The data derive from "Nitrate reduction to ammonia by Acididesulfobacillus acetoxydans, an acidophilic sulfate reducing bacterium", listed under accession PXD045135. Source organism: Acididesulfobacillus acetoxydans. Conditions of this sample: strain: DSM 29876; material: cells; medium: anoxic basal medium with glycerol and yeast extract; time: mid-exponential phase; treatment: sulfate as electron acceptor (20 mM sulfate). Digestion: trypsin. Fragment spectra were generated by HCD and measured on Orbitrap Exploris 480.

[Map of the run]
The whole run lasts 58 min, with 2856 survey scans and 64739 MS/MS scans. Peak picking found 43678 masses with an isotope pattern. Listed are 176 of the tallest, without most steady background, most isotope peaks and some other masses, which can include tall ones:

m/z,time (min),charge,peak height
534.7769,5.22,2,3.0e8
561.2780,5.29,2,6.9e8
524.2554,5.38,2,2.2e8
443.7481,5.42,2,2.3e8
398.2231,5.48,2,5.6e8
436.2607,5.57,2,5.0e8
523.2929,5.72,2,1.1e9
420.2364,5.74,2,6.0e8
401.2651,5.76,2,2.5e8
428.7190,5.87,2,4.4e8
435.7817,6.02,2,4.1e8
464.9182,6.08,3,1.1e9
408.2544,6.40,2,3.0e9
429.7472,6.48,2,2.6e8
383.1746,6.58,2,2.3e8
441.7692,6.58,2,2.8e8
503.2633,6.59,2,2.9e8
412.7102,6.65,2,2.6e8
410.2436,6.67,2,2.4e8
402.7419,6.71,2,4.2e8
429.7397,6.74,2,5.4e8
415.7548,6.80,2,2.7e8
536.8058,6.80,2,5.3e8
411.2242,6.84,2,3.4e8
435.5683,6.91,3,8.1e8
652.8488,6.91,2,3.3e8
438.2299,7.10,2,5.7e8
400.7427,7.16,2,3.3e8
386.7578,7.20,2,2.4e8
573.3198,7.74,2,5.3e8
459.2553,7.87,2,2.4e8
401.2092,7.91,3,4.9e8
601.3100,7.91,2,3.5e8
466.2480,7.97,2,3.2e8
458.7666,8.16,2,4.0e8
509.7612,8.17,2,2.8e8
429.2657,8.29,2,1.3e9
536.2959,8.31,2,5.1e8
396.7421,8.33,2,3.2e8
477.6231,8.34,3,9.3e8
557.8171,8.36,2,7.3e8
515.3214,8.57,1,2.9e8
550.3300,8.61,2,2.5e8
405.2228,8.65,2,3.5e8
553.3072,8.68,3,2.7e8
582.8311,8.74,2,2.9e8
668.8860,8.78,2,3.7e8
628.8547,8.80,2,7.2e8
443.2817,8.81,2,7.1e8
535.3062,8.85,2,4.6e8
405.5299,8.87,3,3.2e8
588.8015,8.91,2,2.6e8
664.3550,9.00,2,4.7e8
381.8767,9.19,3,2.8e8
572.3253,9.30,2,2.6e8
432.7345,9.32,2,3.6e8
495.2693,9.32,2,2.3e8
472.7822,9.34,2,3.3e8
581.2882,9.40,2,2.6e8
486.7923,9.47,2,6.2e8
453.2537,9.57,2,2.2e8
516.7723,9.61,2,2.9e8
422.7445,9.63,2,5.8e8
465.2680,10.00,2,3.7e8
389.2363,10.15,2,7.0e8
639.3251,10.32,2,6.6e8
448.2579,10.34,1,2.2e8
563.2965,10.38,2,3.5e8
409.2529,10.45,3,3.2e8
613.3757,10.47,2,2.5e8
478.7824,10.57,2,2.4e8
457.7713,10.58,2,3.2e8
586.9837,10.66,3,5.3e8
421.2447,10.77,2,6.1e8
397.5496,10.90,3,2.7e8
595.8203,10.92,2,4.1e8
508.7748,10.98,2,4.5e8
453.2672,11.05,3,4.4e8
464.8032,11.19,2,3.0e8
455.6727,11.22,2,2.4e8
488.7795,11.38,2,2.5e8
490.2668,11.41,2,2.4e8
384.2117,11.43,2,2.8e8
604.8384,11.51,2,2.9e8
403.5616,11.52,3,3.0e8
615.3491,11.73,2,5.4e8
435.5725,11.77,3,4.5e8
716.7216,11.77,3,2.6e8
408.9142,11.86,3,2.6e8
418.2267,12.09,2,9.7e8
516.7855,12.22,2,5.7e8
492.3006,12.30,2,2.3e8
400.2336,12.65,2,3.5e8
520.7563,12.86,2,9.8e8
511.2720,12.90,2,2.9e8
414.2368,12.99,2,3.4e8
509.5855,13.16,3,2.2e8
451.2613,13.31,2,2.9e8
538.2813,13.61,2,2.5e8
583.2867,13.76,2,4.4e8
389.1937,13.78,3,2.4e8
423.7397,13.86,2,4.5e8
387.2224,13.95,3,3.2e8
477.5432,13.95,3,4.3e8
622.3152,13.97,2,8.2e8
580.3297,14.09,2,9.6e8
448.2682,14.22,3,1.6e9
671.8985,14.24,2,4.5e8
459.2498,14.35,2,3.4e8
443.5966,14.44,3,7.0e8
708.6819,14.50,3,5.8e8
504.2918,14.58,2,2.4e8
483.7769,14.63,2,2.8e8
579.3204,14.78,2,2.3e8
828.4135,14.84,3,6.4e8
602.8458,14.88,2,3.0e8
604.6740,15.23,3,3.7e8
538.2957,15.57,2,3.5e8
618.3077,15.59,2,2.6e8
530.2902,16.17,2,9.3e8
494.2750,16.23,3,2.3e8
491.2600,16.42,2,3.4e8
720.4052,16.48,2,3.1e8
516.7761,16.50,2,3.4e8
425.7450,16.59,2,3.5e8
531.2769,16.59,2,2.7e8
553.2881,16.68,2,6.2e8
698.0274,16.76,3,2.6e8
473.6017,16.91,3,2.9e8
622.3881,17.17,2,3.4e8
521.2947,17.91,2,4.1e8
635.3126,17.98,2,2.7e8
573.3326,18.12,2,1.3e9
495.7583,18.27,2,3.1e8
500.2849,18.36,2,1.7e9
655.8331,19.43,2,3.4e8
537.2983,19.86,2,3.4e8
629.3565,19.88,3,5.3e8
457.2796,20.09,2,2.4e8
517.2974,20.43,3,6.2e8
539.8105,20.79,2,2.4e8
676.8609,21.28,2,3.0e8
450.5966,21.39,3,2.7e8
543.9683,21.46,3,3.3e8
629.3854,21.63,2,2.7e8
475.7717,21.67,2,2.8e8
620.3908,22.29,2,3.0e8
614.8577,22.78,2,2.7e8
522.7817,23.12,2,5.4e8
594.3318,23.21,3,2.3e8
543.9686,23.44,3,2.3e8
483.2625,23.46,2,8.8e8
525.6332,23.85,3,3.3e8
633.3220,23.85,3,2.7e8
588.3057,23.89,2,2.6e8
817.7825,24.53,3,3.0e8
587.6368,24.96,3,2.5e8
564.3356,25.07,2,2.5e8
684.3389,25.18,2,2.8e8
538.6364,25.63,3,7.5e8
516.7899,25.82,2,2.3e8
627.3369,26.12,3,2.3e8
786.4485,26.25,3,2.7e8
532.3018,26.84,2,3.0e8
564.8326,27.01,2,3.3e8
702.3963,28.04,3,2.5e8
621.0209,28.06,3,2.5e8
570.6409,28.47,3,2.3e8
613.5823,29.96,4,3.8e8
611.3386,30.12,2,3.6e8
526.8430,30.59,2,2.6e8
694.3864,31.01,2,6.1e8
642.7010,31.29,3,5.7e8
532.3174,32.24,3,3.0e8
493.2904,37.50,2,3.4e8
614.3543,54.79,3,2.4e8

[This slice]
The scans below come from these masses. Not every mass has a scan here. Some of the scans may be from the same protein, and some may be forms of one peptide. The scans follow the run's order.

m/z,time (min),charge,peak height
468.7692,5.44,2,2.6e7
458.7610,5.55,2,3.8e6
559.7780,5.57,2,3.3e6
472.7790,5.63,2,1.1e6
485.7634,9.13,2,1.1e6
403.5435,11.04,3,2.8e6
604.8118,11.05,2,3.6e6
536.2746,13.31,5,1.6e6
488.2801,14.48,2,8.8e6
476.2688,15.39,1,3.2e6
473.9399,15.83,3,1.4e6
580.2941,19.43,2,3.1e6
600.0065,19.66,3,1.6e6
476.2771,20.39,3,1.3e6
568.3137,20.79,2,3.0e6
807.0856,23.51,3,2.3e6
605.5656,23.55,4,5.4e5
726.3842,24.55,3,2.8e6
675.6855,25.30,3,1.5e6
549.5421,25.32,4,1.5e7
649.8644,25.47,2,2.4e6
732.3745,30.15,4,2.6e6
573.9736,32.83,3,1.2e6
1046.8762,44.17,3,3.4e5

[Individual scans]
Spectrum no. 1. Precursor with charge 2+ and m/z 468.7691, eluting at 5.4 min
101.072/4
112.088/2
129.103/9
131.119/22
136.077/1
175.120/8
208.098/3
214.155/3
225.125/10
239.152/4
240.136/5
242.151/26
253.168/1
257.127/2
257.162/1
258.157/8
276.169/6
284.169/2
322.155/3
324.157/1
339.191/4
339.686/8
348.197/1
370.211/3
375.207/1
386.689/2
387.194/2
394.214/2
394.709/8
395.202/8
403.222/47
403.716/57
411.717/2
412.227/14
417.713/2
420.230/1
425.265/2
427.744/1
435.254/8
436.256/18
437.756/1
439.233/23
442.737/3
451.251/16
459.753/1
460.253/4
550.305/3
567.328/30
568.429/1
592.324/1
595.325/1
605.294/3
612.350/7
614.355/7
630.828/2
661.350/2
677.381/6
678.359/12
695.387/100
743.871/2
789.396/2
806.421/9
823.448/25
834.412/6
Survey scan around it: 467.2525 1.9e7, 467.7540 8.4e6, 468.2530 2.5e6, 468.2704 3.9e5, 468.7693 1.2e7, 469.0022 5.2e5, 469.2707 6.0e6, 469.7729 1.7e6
What it could be:
1) IQQKYTR (prob. 0.99)
Interpreted peaks: 101.07: imm(Q); 112.09: imm(R-NH3); 136.08: imm(Y); 175.12: y(1); 214.16: a(2); 225.13: b(2)-NH3; 242.15: b(2); 257.13: int QQ; 257.16: int QK; 258.16: y(2)-H2O; 276.17: y(2); 284.17: y(4)^2; 339.19: y(5)-H2O^2; 339.69: y(5)-NH3^2; 348.20: y(5)^2; 370.21: b(3); 403.22: y(6)-H2O^2; 403.72: y(6)-NH3^2; 412.23: y(6)^2; 420.23: int QKY; 439.23: y(3); 460.25: parent-NH3^2; 550.31: y(4)-NH3; 567.33: y(4); 677.38: y(5)-H2O; 678.36: y(5)-NH3; 695.39: y(5); 806.42: y(6)-NH3; 823.45: y(6)

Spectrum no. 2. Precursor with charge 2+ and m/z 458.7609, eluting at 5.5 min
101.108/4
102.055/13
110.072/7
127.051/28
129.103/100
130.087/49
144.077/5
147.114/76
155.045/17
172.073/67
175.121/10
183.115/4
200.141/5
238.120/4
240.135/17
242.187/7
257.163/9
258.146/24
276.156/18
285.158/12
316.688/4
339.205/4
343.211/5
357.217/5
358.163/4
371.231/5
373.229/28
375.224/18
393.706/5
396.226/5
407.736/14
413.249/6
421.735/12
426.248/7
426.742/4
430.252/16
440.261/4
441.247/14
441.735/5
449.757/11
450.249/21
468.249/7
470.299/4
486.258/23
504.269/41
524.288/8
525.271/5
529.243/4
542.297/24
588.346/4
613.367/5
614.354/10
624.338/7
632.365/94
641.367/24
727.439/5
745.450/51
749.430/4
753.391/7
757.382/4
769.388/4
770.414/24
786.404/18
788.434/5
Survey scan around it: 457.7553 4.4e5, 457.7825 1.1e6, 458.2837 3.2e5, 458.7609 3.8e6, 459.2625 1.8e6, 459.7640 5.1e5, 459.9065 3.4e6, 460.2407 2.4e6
What it could be:
1) GNIKEVEK (prob. 0.99)
Interpreted peaks: 101.11: imm(K); 102.06: imm(E); 129.10: y(1)-H2O; 130.09: y(1)-NH3; 144.08: a(2); 147.11: y(1); 155.05: b(2)-NH3; 172.07: b(2); 242.19: int IK; 257.16: a(3); 258.15: y(2)-H2O; 276.16: y(2); 285.16: b(3); 316.69: y(5)^2; 357.22: y(3)-H2O; 358.16: int EVE; 371.23: int IKE; 373.23: y(6)^2; 375.22: y(3); 396.23: b(4)-NH3; 413.25: b(4); 421.74: y(7)-NH3^2; 430.25: y(7)^2; 449.76: parent-H2O^2; 450.25: parent-NH3^2; 470.30: int IKEV; 486.26: y(4)-H2O; 504.27: y(4); 524.29: b(5)-H2O; 525.27: b(5)-NH3; 542.30: b(5); 613.37: a(6); 614.35: y(5)-H2O; 624.34: b(6)-NH3; 632.37: y(5); 641.37: b(6); 727.44: y(6)-H2O; 745.45: y(6); 753.39: b(7)-NH3; 770.41: b(7)

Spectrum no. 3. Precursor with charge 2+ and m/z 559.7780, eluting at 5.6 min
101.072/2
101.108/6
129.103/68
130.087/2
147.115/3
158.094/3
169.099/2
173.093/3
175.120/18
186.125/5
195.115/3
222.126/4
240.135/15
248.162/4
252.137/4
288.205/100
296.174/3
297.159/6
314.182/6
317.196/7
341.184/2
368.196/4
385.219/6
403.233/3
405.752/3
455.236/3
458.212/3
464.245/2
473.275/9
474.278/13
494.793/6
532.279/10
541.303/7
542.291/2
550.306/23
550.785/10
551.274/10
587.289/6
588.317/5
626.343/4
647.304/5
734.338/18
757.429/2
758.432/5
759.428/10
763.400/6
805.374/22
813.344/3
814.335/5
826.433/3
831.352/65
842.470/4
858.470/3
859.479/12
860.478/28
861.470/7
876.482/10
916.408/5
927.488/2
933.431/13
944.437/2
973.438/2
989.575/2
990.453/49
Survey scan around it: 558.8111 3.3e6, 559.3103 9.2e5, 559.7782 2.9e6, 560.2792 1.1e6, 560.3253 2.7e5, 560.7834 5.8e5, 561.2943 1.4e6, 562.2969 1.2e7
What it could be:
1) KGQASDEDIR (prob. 0.99)
Interpreted peaks: 101.07: imm(Q); 101.11: a(1); 158.09: y(1)-NH3; 169.10: b(2)-NH3; 175.12: y(1); 186.13: b(2); 288.21: y(2); 296.17: b(3)-H2O; 297.16: b(3)-NH3; 314.18: b(3); 368.20: b(4)-NH3; 385.22: b(4); 403.23: y(3); 458.21: y(8)-H2O^2; 532.28: y(4); 587.29: b(6); 647.30: y(5); 734.34: y(6); 805.37: y(7); 813.34: b(8)-H2O; 814.34: b(8)-NH3; 831.35: b(8); 916.41: y(8)-NH3; 933.43: y(8); 944.44: b(9); 973.44: y(9)-NH3; 990.45: y(9)

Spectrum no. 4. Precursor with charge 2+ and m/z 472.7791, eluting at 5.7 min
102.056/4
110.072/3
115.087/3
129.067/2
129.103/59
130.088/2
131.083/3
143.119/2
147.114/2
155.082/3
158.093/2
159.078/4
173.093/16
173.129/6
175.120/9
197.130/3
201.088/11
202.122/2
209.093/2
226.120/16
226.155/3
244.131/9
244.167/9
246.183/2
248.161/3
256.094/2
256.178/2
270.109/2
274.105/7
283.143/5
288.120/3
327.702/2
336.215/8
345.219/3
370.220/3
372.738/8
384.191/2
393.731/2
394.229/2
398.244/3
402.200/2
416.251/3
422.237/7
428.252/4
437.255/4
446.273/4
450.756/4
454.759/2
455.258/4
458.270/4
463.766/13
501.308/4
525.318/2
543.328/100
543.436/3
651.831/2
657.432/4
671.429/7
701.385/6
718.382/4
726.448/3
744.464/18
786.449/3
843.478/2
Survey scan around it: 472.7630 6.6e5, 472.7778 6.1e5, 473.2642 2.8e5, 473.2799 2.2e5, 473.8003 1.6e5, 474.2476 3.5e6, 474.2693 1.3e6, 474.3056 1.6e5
What it could be:
1) AESLKATPK (prob. 0.99)
Interpreted peaks: 102.06: imm(E); 129.10: y(1)-H2O; 130.09: y(1)-NH3; 147.11: y(1); 173.09: a(2); 201.09: b(2); 226.16: y(2)-H2O; 244.17: y(2); 270.11: b(3)-H2O; 288.12: b(3); 345.22: y(3); 372.74: y(7)^2; 398.24: y(4)-H2O; 416.25: y(4); 428.25: y(8)-H2O^2; 437.26: y(8)^2; 463.77: parent-H2O^2; 657.43: y(6); 701.39: b(7); 726.45: y(7)-H2O; 744.46: y(7)
Another precursor seems to contribute: TGDKPGITR/2 at m/z 472.76, with 159.08: b(2); 175.12: y(1); 274.11: b(3); 402.20: b(4); 446.27: y(4); 543.33: y(5); 786.45: y(7)

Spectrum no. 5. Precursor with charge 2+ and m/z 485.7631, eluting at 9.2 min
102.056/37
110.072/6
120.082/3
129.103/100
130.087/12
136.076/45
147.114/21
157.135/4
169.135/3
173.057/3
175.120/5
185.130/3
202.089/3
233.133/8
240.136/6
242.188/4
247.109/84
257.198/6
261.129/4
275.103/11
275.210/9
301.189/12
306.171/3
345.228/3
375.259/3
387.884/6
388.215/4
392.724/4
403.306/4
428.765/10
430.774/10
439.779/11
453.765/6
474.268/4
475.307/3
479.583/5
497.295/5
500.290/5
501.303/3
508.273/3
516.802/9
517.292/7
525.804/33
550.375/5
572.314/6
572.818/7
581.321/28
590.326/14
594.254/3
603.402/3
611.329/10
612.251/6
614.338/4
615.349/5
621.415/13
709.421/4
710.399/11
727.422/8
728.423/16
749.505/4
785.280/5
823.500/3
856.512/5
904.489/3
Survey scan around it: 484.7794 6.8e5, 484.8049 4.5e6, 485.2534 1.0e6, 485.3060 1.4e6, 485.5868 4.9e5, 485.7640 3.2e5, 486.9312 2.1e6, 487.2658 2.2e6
What it could be:
1) M[+15.9949]LVHEGLR (prob. 0.90)
Interpreted peaks: 102.06: imm(E); 110.07: imm(H); 175.12: y(1); 233.13: a(2); 261.13: b(2); 306.17: y(5)^2; 345.23: y(3); 453.77: parent-CH4SO^2; 474.27: y(4); 611.33: y(5); 710.40: y(6)

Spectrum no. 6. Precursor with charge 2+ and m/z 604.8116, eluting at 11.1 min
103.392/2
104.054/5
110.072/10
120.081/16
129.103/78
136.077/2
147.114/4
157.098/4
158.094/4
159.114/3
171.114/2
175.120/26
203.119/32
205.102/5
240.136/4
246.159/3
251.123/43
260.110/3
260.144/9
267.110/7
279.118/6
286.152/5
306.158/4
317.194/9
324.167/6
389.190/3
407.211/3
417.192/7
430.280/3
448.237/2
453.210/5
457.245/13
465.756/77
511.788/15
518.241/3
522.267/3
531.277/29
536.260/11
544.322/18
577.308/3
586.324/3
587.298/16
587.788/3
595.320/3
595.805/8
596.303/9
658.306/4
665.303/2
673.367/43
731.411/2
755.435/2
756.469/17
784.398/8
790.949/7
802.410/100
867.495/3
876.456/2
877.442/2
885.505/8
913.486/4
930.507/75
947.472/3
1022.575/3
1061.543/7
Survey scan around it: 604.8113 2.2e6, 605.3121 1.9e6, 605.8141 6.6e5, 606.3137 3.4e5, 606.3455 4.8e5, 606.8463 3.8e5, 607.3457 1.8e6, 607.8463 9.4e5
What it could be:
1) FMKEENIAAR (prob. 0.99)
Interpreted peaks: 104.05: imm(M); 120.08: imm(F); 158.09: y(1)-NH3; 175.12: y(1); 246.16: y(2); 251.12: a(2); 260.14: int MK; 279.12: b(2); 317.19: y(3); 389.19: int MKE; 407.21: b(3); 430.28: y(4); 457.25: y(8)-NH3^2; 465.76: y(8)^2; 518.24: b(4)-H2O; 522.27: y(9)-H2O^2; 531.28: y(9)^2; 536.26: b(4); 544.32: y(5); 595.81: parent-H2O^2; 596.30: parent-NH3^2; 665.30: b(5); 673.37: y(6); 784.40: y(7)-H2O; 802.41: y(7); 913.49: y(8)-NH3; 930.51: y(8); 1061.54: y(9)
Another precursor seems to contribute: SVHEPLQTGLK/2 at m/z 604.84, with 147.11: y(1); 324.17: b(3); 453.21: b(4); 756.47: y(7); 885.51: y(8); 1022.58: y(9)

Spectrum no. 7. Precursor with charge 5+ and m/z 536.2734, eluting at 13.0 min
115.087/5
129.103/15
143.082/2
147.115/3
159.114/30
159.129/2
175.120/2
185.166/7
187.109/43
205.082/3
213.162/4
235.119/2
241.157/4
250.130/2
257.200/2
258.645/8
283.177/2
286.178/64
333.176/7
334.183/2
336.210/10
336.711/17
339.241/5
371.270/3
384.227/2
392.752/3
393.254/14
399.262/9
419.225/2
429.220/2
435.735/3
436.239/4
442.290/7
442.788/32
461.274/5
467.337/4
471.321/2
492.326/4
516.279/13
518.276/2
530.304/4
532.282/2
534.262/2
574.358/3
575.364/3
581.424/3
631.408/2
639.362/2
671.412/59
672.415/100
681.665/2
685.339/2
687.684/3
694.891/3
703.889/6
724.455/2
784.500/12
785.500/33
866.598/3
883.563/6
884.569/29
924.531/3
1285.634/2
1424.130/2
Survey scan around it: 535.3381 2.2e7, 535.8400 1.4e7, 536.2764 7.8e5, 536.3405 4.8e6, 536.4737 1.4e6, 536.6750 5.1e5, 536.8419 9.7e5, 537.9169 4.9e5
What it could be: unknown
Several fragments fit a peptide of similar m/z: SVVLPLKKGE/2 at m/z 535.34, with 187.11: b(2); 205.08: y(2); 286.18: b(3); 333.18: y(3); 399.26: b(4); 461.27: y(4); 574.36: y(5); 671.41: y(6); 883.56: y(8)

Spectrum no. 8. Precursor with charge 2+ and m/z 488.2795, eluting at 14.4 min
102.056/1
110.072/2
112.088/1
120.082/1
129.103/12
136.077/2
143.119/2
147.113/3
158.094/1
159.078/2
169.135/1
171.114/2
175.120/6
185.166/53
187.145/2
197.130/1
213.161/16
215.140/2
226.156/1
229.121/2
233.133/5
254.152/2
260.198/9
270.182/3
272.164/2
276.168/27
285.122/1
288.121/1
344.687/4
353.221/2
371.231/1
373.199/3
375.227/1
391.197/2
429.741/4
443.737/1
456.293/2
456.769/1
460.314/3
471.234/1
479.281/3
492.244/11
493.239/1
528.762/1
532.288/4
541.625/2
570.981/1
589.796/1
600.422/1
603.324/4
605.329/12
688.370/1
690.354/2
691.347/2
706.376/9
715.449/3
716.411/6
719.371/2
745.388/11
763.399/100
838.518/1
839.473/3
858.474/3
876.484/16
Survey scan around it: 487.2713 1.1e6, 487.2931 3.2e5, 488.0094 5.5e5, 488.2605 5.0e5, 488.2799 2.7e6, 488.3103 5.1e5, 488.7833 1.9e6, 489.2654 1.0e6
What it could be:
1) VLGTLTDTR (prob. 0.99)
Interpreted peaks: 112.09: imm(R-NH3); 143.12: int LG-CO; 158.09: y(1)-NH3; 159.08: int GT; 171.11: int LG; 175.12: y(1); 185.17: a(2); 187.15: int TL-CO; 197.13: int TL-H2O; 213.16: b(2); 215.14: int TL; 254.15: int LGT-H2O; 270.18: b(3); 272.16: int LGT; 276.17: y(2); 344.69: y(6)-H2O^2; 353.22: b(4)-H2O; 371.23: b(4); 373.20: y(7)-H2O^2; 391.20: y(3); 429.74: y(8)-H2O^2; 492.24: y(4); 605.33: y(5); 688.37: y(6)-H2O; 706.38: y(6); 745.39: y(7)-H2O; 763.40: y(7); 858.47: y(8)-H2O; 876.48: y(8)

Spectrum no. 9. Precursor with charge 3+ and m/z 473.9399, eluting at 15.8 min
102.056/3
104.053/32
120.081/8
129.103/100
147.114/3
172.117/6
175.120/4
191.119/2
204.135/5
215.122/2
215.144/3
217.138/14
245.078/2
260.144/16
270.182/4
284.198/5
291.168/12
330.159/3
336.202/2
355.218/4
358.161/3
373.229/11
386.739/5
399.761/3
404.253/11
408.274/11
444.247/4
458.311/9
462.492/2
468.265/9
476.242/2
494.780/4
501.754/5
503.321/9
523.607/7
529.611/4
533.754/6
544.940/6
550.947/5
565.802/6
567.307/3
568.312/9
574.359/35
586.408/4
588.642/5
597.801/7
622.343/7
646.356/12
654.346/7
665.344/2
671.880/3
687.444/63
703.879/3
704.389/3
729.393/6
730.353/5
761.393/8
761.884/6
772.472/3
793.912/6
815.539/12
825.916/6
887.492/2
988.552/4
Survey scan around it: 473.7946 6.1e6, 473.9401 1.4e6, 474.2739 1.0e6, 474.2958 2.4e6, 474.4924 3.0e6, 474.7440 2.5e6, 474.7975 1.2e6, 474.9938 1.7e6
What it could be:
1) KGVFTDGEKAVLR (prob. 0.90)
Interpreted peaks: 102.06: imm(E); 120.08: imm(F); 175.12: y(1); 386.74: y(7)^2; 444.25: y(8)^2; 458.31: y(4); 468.27: parent-NH3^3; 494.78: y(9)^2; 568.31: y(10)^2; 586.41: y(5); 646.36: y(12)^2; 772.47: y(7); 887.49: y(8); 988.55: y(9)
Another precursor seems to contribute: MKIAVLSGK/2 at m/z 473.79, with 147.11: y(1); 204.14: y(2); 260.14: b(2); 291.17: y(3); 373.23: b(3); 404.25: y(4); 503.32: y(5); 574.36: y(6); 687.44: y(7); 815.54: y(8)

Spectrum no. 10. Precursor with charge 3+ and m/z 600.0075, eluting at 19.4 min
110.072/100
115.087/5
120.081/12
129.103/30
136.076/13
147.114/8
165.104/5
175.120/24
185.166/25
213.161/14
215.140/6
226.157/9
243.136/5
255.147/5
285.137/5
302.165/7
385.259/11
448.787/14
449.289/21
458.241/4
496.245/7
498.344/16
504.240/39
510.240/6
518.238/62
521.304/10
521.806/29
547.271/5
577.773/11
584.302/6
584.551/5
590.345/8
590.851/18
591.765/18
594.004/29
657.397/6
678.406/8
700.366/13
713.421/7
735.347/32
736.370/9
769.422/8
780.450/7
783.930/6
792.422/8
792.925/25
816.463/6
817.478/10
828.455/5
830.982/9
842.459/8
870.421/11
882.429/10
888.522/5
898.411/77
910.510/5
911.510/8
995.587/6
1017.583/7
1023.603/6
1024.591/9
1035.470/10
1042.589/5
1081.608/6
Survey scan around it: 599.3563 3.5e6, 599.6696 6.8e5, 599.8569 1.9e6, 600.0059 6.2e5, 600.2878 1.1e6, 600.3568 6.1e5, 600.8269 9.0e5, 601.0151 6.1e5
What it could be:
1) HTGFPKIEASGLKGSLR (prob. 0.90)
Interpreted peaks: 110.07: imm(H); 120.08: imm(F); 175.12: y(1); 594.00: parent-H2O^3; 678.41: y(13)^2; 713.42: y(7)-NH3; 780.45: y(15)^2; 817.48: y(8); 830.98: y(16)^2; 888.52: y(9); 1017.58: y(10)

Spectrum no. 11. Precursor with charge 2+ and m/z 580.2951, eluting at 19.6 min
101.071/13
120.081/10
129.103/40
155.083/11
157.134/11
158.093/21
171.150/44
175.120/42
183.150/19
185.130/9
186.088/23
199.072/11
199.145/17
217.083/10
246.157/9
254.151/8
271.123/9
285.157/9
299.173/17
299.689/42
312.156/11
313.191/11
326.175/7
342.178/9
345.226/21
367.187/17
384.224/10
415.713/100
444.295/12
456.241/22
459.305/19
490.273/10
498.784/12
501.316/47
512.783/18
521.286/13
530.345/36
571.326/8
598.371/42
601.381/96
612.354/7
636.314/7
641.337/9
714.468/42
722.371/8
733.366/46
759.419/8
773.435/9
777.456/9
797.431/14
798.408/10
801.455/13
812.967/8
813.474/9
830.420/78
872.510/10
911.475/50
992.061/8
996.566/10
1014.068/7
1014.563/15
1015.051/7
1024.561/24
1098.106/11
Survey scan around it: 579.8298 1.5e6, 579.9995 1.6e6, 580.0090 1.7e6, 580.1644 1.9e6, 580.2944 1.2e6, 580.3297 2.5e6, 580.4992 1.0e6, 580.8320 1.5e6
What it could be:
1) DTLPPDFQAR (prob. 0.99)
Interpreted peaks: 101.07: imm(Q); 120.08: imm(F); 158.09: y(1)-NH3; 175.12: y(1); 199.07: b(2)-H2O; 217.08: b(2); 246.16: y(2); 312.16: b(3)-H2O; 367.19: y(6)^2; 415.71: y(7)^2; 521.29: y(4); 636.31: y(5); 733.37: y(6); 830.42: y(7)
Another precursor seems to contribute: IAGRQDVGNLLAAGVKR/3 at m/z 580.01, with 185.13: b(2); 459.31: y(4); 530.35: y(5); 601.38: y(6); 641.34: b(6); 714.47: y(7); 797.43: b(8); 911.48: b(9); 1024.56: b(10)

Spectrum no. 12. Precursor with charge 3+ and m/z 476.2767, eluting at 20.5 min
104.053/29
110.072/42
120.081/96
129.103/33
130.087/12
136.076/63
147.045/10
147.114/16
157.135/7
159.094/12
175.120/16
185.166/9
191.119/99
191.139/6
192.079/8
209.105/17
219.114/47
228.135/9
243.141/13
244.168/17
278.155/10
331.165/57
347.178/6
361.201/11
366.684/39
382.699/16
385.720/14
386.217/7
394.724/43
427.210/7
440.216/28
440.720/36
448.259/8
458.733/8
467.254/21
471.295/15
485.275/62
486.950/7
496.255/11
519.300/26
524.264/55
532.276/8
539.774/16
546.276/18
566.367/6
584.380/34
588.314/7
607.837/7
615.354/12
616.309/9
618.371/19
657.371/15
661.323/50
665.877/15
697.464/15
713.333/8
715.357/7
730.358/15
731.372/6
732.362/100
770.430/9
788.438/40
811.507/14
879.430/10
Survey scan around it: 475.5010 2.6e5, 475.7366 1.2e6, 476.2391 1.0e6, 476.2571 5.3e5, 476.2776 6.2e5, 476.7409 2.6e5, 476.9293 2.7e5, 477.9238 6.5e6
What it could be:
1) KQTLIINMPGSPK (prob. 0.99)
Interpreted peaks: 104.05: imm(M); 120.08: b(2)-H2O^2; 129.10: y(1)-H2O; 130.09: y(1)-NH3; 147.11: y(1); 243.14: y(5)^2; 244.17: y(2); 471.30: b(4); 485.28: y(5); 566.37: b(5)-H2O; 584.38: b(5); 697.46: b(6); 713.33: y(7)-NH3; 730.36: y(7); 811.51: b(7)
Another precursor seems to contribute: AFAHYRW/2 at m/z 475.74, with 219.11: b(2); 361.20: y(2); 427.21: b(4); 524.26: y(3); 661.32: y(4); 732.36: y(5); 879.43: y(6)

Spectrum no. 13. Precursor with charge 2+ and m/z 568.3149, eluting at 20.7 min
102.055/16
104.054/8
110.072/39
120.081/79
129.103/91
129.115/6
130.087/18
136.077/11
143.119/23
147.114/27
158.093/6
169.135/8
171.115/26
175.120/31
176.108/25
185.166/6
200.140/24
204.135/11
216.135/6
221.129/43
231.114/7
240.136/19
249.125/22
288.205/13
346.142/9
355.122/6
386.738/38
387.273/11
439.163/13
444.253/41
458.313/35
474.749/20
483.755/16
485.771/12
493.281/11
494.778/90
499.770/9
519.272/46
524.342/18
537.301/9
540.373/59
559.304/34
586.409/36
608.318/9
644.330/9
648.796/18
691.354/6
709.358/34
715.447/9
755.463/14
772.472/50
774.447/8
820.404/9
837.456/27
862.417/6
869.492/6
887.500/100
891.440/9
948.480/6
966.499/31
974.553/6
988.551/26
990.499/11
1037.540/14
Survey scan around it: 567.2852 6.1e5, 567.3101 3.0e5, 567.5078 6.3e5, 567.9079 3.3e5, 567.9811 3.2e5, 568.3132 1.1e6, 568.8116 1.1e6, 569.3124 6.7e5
Against scan 9, this peptide measures about 284.18 Da lighter. Recurring here: that scan's y(4), y(5), y(7), y(7)^2, y(8), y(8)^2, y(9) and y(9)^2.
What it could be:
1) FTDGEKAVLR (prob. 0.99)
Interpreted peaks: 102.06: imm(E); 120.08: imm(F); 129.12: imm(R); 143.12: int AV-CO; 158.09: y(1)-NH3; 171.12: int AV; 175.12: y(1); 200.14: int KA; 221.13: a(2); 231.11: b(2)-H2O; 249.13: b(2); 288.21: y(2); 346.14: b(3)-H2O; 386.74: y(7)^2; 387.27: y(3); 444.25: y(8)^2; 458.31: y(4); 485.77: y(9)-H2O^2; 494.78: y(9)^2; 559.30: parent-H2O^2; 586.41: y(5); 715.45: y(6); 772.47: y(7); 869.49: y(8)-H2O; 887.50: y(8); 988.55: y(9)

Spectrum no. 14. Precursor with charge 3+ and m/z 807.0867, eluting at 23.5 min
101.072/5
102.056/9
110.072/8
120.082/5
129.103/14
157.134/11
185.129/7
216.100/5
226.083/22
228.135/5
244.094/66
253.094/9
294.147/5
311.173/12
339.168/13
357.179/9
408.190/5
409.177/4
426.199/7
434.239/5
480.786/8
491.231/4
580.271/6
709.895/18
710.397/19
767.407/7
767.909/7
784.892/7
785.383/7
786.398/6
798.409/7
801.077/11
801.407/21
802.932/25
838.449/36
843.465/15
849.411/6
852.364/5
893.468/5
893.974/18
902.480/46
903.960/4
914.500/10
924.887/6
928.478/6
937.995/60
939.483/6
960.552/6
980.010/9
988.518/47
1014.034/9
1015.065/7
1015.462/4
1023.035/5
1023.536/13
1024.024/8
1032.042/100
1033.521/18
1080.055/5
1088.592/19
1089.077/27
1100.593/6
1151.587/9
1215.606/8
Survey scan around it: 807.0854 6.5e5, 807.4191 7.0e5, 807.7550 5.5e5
What it could be:
1) ENISTAQAADVMLDRKIETTGR (prob. 0.99)
Interpreted peaks: 101.07: imm(Q); 102.06: a(1); 216.10: a(2); 226.08: b(2)-H2O; 228.14: int NI; 244.09: b(2); 339.17: b(3)-H2O; 357.18: b(3); 426.20: b(4)-H2O; 434.24: y(4); 480.79: y(8)^2; 709.90: y(12)^2; 710.40: y(12)^2 iso1; 767.41: y(13)^2; 767.91: y(13)^2 iso1; 801.08: parent-H2O^3; 801.41: parent-NH3^3; 802.93: y(14)^2; 838.45: y(15)^2; 893.47: y(16)-H2O^2; 893.97: y(16)-NH3^2; 902.48: y(16)^2; 938.00: y(17)^2; 960.55: y(8); 980.01: y(18)-NH3^2; 988.52: y(18)^2; 1023.04: y(19)-H2O^2; 1023.54: y(19)-NH3^2; 1032.04: y(19)^2; 1080.06: y(20)-NH3^2; 1088.59: y(20)^2

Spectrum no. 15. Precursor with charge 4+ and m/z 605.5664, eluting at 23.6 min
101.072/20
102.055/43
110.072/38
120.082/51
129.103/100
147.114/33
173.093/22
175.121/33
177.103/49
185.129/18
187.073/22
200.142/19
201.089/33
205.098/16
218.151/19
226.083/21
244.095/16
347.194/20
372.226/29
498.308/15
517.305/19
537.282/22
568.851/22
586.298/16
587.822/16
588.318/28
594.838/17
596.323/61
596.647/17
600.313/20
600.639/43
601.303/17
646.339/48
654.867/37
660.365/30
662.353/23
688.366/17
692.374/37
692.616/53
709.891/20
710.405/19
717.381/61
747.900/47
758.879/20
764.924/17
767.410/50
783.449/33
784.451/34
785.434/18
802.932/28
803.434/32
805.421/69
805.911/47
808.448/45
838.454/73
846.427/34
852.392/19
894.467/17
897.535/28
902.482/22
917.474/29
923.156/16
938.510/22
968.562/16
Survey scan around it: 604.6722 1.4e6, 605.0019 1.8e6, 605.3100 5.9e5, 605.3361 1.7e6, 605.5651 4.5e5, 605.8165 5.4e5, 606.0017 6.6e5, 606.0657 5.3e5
The same neutral mass as scan 14, in a different charge state and at about the same time. Shared peaks include scan 14's b(2), y(12)^2, y(13)^2, y(14)^2, y(15)^2 and y(16)^2.
What it could be:
1) ENISTAQAADVMLDRKIETTGR (prob. 0.90)
Interpreted peaks: 101.07: imm(Q); 102.06: a(1); 175.12: y(1); 226.08: b(2)-H2O; 244.10: b(2); 594.84: y(10)^2; 601.30: parent-NH3^4; 660.37: y(11)^2; 688.37: y(19)^3; 709.89: y(12)^2; 767.41: y(13)^2; 802.93: y(14)^2; 803.43: y(14)^2 iso1; 838.45: y(15)^2; 902.48: y(16)^2
Another precursor seems to contribute: ADVLKAQGLAEAEAVEAK/3 at m/z 605.00, with 147.11: y(1); 187.07: b(2); 218.15: y(2); 347.19: y(3); 517.31: y(5); 717.38: y(7); 846.43: y(8)

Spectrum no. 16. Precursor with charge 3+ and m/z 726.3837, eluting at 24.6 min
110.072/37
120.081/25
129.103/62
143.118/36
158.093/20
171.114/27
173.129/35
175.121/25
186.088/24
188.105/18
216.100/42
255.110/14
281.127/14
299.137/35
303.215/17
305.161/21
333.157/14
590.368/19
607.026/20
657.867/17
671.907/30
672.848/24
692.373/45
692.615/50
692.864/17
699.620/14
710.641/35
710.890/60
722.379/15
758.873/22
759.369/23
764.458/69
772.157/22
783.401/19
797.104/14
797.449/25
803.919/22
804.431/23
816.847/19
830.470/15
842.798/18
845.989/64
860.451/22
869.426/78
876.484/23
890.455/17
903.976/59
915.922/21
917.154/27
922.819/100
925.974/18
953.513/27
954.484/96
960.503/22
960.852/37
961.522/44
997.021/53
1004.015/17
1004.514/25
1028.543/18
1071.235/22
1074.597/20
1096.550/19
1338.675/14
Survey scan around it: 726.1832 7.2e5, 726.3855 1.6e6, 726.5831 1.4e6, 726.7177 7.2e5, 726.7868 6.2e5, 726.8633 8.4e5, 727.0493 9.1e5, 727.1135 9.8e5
What it could be:
1) GLVGLGDNLLEVKD[-18.0106]HGEQSSK (prob. 0.10)
2) GLVGLGDNLLEVKDHGEQSS[-18.0106]K (prob. 0.10)
3) GLVGLGDNLLEVKDHGEQS[-18.0106]SK (prob. 0.10)
4) GLVGLGDNLLEVKDHGE[-18.0106]QSSK (prob. 0.05)
Localization is not certain.
Interpreted peaks for the first candidate: 110.07: imm(H); 129.10: y(1)-H2O; 143.12: a(2); 171.11: b(2); 281.13: y(5)-NH3^2; 783.40: y(14)^2; 869.43: y(16)^2; 925.97: y(17)^2; 954.48: y(18)^2; 1004.02: y(19)^2; 1004.51: y(19)^2 iso1; 1096.55: y(10); 1338.68: y(12)

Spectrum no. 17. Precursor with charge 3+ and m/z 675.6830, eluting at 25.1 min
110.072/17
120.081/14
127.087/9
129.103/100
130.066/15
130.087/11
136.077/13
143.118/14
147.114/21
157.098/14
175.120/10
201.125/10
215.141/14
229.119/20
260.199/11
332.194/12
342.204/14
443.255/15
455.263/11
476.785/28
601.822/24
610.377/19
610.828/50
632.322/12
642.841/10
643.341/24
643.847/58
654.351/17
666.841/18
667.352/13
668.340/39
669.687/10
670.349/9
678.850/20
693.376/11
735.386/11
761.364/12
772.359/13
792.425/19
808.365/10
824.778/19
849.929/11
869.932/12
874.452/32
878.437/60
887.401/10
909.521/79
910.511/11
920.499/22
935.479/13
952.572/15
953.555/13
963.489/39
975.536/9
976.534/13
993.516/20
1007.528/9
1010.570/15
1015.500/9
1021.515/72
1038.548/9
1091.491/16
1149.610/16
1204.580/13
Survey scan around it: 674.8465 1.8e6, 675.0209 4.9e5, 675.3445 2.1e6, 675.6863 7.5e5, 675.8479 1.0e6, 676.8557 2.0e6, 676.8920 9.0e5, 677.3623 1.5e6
What it could be:
1) VGLGDNLLEVKDHGEQSSK (prob. 0.99)
Interpreted peaks: 110.07: imm(H); 129.10: a(2); 130.09: y(1)-NH3; 147.11: y(1); 157.10: b(2); 342.20: int LEV; 669.69: parent-H2O^3; 678.85: y(12)^2; 735.39: y(13)^2; 772.36: y(7); 792.43: y(14)^2; 849.93: y(15)^2; 869.93: y(16)-NH3^2; 878.44: y(16)^2; 887.40: y(8); 963.49: y(18)^2; 993.52: b(10)-NH3; 1010.57: b(10); 1015.50: y(9)

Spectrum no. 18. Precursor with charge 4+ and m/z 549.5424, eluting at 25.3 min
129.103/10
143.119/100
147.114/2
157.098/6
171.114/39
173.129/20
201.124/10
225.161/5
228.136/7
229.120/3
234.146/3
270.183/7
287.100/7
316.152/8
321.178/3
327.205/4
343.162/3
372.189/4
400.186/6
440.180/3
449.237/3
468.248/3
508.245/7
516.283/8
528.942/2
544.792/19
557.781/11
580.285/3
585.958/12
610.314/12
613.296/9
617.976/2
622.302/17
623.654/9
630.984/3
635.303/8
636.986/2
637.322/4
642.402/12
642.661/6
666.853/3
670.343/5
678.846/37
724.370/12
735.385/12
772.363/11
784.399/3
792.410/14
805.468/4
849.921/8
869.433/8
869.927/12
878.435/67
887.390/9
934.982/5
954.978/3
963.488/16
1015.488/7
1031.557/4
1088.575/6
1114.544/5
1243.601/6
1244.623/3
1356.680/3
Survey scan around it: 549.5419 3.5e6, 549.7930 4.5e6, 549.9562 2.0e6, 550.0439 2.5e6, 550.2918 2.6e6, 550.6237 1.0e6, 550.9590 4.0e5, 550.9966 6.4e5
Against scan 17, the neutral mass is about 170.11 Da heavier. The two peak together, so the shorter may have broken off the longer in the ion source. The peaks in common include that scan's y(8), y(9), y(12)^2, y(13)^2, y(14)^2, y(15)^2, y(16)^2 and y(18)^2. Moved by the same mass: that scan's b(2) to 327.21 (b(4) here).
What it could be:
1) GLVGLGDNLLEVKDHGEQSSK (prob. 0.99)
Interpreted peaks: 129.10: y(1)-H2O; 143.12: a(2); 147.11: y(1); 157.10: int VG; 171.11: b(2); 228.14: int NL; 229.12: int EV; 234.15: y(2); 270.18: b(3); 287.10: int GDN; 321.18: y(3); 327.21: b(4); 343.16: int DNL; 372.19: y(10)^3; 400.19: int LGDN; 449.24: y(4); 508.25: y(9)^2; 557.78: y(10)^2; 585.96: y(16)^3; 613.30: y(11)-H2O^2; 622.30: y(11)^2; 623.65: y(17)^3; 635.30: y(6); 642.66: y(18)^3; 678.85: y(12)^2; 735.39: y(13)^2; 772.36: y(7); 792.41: y(14)^2; 849.92: y(15)^2; 869.43: y(16)-H2O^2; 869.93: y(16)-NH3^2; 878.44: y(16)^2; 887.39: y(8); 934.98: y(17)^2; 954.98: y(18)-NH3^2; 963.49: y(18)^2; 1015.49: y(9); 1243.60: y(11); 1356.68: y(12)
Another precursor seems to contribute: SLDLMGPEYPIKER/3 at m/z 549.95, with 201.12: b(2); 316.15: b(3); 642.40: y(5); 1031.56: y(8); 1088.58: y(9)

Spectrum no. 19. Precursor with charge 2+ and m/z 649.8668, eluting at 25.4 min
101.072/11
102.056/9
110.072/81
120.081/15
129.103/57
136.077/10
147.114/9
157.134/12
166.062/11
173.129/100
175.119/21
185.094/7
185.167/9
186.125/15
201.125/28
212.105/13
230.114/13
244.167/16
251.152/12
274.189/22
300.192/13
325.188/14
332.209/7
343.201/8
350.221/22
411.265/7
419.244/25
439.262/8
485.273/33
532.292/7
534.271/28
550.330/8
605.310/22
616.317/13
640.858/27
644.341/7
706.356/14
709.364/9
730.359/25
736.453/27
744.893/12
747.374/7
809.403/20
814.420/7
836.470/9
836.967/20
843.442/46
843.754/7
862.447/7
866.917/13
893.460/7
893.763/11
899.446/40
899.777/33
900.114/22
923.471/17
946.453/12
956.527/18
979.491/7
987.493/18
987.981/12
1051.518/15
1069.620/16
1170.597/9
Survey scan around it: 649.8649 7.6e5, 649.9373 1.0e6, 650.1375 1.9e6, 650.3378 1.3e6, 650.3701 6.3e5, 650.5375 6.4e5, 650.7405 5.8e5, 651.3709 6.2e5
Compared with scan 12, this peptide measures about 128.09 Da lighter. The peaks in common include that scan's y(1), y(2), y(5) and y(7). Shifted by that mass: scan 12's b(4) to 343.20 (b(3) here).
What it could be:
1) QTLIINMPGSPK (prob. 0.99)
Interpreted peaks: 101.07: a(1); 129.10: y(1)-H2O; 147.11: y(1); 212.11: b(2)-H2O; 230.11: b(2); 244.17: y(2); 325.19: b(3)-H2O; 343.20: b(3); 439.26: b(4)-NH3; 485.27: y(5); 616.32: y(6); 640.86: parent-H2O^2; 730.36: y(7); 843.44: y(8); 956.53: y(9); 1069.62: y(10)

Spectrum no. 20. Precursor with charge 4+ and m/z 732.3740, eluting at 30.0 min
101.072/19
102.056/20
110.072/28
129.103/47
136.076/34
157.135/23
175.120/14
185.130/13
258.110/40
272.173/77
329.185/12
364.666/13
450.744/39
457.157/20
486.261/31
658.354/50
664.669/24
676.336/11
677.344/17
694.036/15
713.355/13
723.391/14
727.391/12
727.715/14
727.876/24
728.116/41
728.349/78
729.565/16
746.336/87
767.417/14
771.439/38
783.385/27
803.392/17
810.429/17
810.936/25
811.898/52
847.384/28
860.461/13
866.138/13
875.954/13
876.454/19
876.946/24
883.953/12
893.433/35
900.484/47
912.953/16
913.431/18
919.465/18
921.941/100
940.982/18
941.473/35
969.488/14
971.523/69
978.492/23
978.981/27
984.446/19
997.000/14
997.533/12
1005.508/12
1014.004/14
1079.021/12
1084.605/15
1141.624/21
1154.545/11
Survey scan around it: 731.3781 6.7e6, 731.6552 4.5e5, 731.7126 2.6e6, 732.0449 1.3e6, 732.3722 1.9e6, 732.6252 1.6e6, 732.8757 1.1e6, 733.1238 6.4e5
What it could be:
1) SRLDSVIEALGYGPDKAGIHTPEESER (prob. 0.99)
Interpreted peaks: 102.06: imm(E); 110.07: imm(H); 136.08: imm(Y); 157.14: int AL-CO; 175.12: y(1); 185.13: int AL; 364.67: y(6)-H2O^2; 450.74: b(8)^2; 486.26: b(9)^2; 658.35: b(6); 676.34: y(19)^3; 677.34: y(12)^2; 694.04: b(20)^3; 727.72: b(21)^3; 727.88: parent-H2O^4; 728.12: parent-NH3^4; 746.34: y(6); 771.44: b(7); 783.39: y(14)^2; 803.39: y(15)-NH3^2; 811.90: y(15)^2; 847.38: y(7); 893.43: y(16)^2; 900.48: b(8); 913.43: y(17)-NH3^2; 921.94: y(17)^2; 969.49: y(18)-H2O^2; 971.52: b(9); 978.49: y(18)^2; 984.45: y(8); 1014.00: y(19)^2; 1084.61: b(10); 1141.62: b(11); 1154.55: y(10)

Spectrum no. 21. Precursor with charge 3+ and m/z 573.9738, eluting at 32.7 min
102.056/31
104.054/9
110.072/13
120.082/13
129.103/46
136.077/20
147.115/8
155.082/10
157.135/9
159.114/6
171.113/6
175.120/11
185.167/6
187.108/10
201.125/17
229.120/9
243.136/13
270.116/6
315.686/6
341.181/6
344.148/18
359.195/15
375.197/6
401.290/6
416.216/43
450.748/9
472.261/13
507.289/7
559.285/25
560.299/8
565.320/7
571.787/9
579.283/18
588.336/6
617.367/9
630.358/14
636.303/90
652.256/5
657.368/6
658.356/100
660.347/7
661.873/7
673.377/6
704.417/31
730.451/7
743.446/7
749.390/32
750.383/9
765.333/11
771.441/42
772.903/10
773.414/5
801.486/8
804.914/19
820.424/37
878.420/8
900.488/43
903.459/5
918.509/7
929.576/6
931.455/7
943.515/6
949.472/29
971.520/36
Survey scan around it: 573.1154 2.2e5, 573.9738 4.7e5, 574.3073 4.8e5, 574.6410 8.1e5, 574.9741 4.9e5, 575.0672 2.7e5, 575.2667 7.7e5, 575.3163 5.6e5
Relative to scan 20, this peptide measures about 1206.57 Da lighter. The peaks in common include scan 20's b(6), b(7), b(8), b(8)^2 and b(9).
What it could be:
1) SRLDSVIEALGYGPDK (prob. 0.99)
Interpreted peaks: 102.06: imm(E); 129.10: y(1)-H2O; 136.08: imm(Y); 147.12: y(1); 155.08: int GP; 159.11: int SV-CO; 171.11: int LG; 187.11: int SV; 201.13: int LD-CO; 229.12: int LD; 243.14: int IE; 341.18: y(3)-H2O; 359.20: y(3); 375.20: y(7)^2; 416.22: y(4); 450.75: b(8)^2; 472.26: b(4); 559.29: b(5); 579.28: y(5); 630.36: a(6); 636.30: y(6); 658.36: b(6); 743.45: a(7); 749.39: y(7); 771.44: b(7); 820.42: y(8); 900.49: b(8); 931.46: y(9)-H2O; 949.47: y(9); 971.52: b(9)

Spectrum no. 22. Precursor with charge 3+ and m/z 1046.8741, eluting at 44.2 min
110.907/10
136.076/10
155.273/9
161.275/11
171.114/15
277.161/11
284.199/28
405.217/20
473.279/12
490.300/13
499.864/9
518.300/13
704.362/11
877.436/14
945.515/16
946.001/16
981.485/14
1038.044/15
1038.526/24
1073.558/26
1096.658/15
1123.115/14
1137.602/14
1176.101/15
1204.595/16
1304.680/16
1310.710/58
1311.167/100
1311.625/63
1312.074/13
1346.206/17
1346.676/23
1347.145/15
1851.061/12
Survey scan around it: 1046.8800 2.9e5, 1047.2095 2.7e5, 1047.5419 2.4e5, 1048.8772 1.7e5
What it could be:
1) GILYAPDYVANAGGLIQ[+0.9840]VADELQGYNKER (prob. 0.15)
2) GILYAPDYVANAGGLIQVADELQGYN[+0.9840]KER (prob. 0.15)
3) GILYAPDYVANAGGLIQVADELQ[+0.9840]GYNKER (prob. 0.10)
4) GILYAPDYVANAGGLIQVADELQGYNKER with an M+1 precursor (prob. 0.05)
Interpreted peaks for the first candidate: 136.08: imm(Y); 171.11: b(2); 284.20: b(3); 518.30: b(5); 877.44: y(7)-NH3; 946.00: y(17)^2; 1038.53: y(19)^2; 1311.17: y(24)^2; 1346.68: y(25)^2

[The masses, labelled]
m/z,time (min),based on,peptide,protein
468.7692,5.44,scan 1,IQQKYTR,Glutamate/leucine/phenylalanine/valine dehydrogenase signature (A0A8S0X3C6)
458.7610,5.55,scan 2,GNIKEVEK,DUF2089 domain-containing protein (A0A8S0Y1X3)
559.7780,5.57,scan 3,KGQASDEDIR,Cob(I)alamin adenosyltransferase (A0A8S0WFP7)
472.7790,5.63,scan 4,AESLKATPK,Molybdenum cofactor synthesis protein (A0A8S0WMR7)
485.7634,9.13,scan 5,M[+15.9949]LVHEGLR,Beta-lactamase domain-containing protein (A0A8S0W320)
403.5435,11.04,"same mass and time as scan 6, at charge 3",FMKEENIAAR,Beta-lactamase domain-containing protein (A0A8S0W320)
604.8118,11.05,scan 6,FMKEENIAAR,Beta-lactamase domain-containing protein (A0A8S0W320)
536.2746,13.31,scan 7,unlabelled,-
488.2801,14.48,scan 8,VLGTLTDTR,Adenosylcobinamide kinase (A0A8S0Y384)
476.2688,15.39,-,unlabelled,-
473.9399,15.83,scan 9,KGVFTDGEKAVLR,CRISPR system Cmr subunit Cmr4 (A0A8S0VYA5)
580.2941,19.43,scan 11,DTLPPDFQAR,Adenosylcobinamide kinase (A0A8S0Y384)
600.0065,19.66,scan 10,HTGFPKIEASGLKGSLR,CRISPR system Cmr subunit Cmr4 (A0A8S0VYA5)
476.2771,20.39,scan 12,KQTLIINMPGSPK,Molybdenum cofactor synthesis protein (A0A8S0WMR7)
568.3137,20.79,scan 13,FTDGEKAVLR,CRISPR system Cmr subunit Cmr4 (A0A8S0VYA5)
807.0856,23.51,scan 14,ENISTAQAADVMLDRKIETTGR,Glutamate/leucine/phenylalanine/valine dehydrogenase signature (A0A8S0X3C6)
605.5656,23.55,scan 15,ENISTAQAADVMLDRKIETTGR,Glutamate/leucine/phenylalanine/valine dehydrogenase signature (A0A8S0X3C6)
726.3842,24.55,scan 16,GLVGLGDNLLEVKD[-18.0106]HGEQSSK (only a guess),"CRISPR system Cmr subunit Cmr4 (A0A8S0VYA5), if the peptide is right"
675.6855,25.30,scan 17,VGLGDNLLEVKDHGEQSSK,CRISPR system Cmr subunit Cmr4 (A0A8S0VYA5)
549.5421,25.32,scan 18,GLVGLGDNLLEVKDHGEQSSK,CRISPR system Cmr subunit Cmr4 (A0A8S0VYA5)
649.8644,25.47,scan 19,QTLIINMPGSPK,Molybdenum cofactor synthesis protein (A0A8S0WMR7)
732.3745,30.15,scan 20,SRLDSVIEALGYGPDKAGIHTPEESER,DUF2089 domain-containing protein (A0A8S0Y1X3)
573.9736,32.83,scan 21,SRLDSVIEALGYGPDK,DUF2089 domain-containing protein (A0A8S0Y1X3)
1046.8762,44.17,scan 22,GILYAPDYVANAGGLIQ[+0.9840]VADELQGYNKER (only a guess),"Glutamate/leucine/phenylalanine/valine dehydrogenase signature (A0A8S0X3C6), if the peptide is right"

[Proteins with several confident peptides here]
- Scans 1, 14 and 15: 2 peptides of Glutamate/leucine/phenylalanine/valine dehydrogenase signature (DEACI_0616, A0A8S0X3C6). These scans cover residues 336-364 of its 364 residues. Scan 22 may belong here too.
- Scans 2, 20 and 21: 3 peptides of DUF2089 domain-containing protein (DEACI_0704, A0A8S0Y1X3). These scans cover residues 58-65 and 76-102 of its 128 residues.
- Scans 4, 12 and 19: 3 peptides of Molybdenum cofactor synthesis protein (DEACI_0603, A0A8S0WMR7). These scans cover residues 101-109 and 121-133 of its 167 residues.
- Scans 5 and 6: 2 peptides of Beta-lactamase domain-containing protein (DEACI_1881, A0A8S0W320). These scans cover residues 1-8 and 53-62 of its 323 residues.
- Scans 8 and 11: 2 peptides of Adenosylcobinamide kinase (DEACI_2454, A0A8S0Y384). These scans cover residues 70-78 and 108-117 of its 211 residues.
- Scans 9, 10, 13, 17 and 18: 5 peptides of CRISPR system Cmr subunit Cmr4 (DEACI_0430, A0A8S0VYA5). These scans cover residues 36-52, 266-278 and 299-319 of its 319 residues. Scan 16 may belong here too.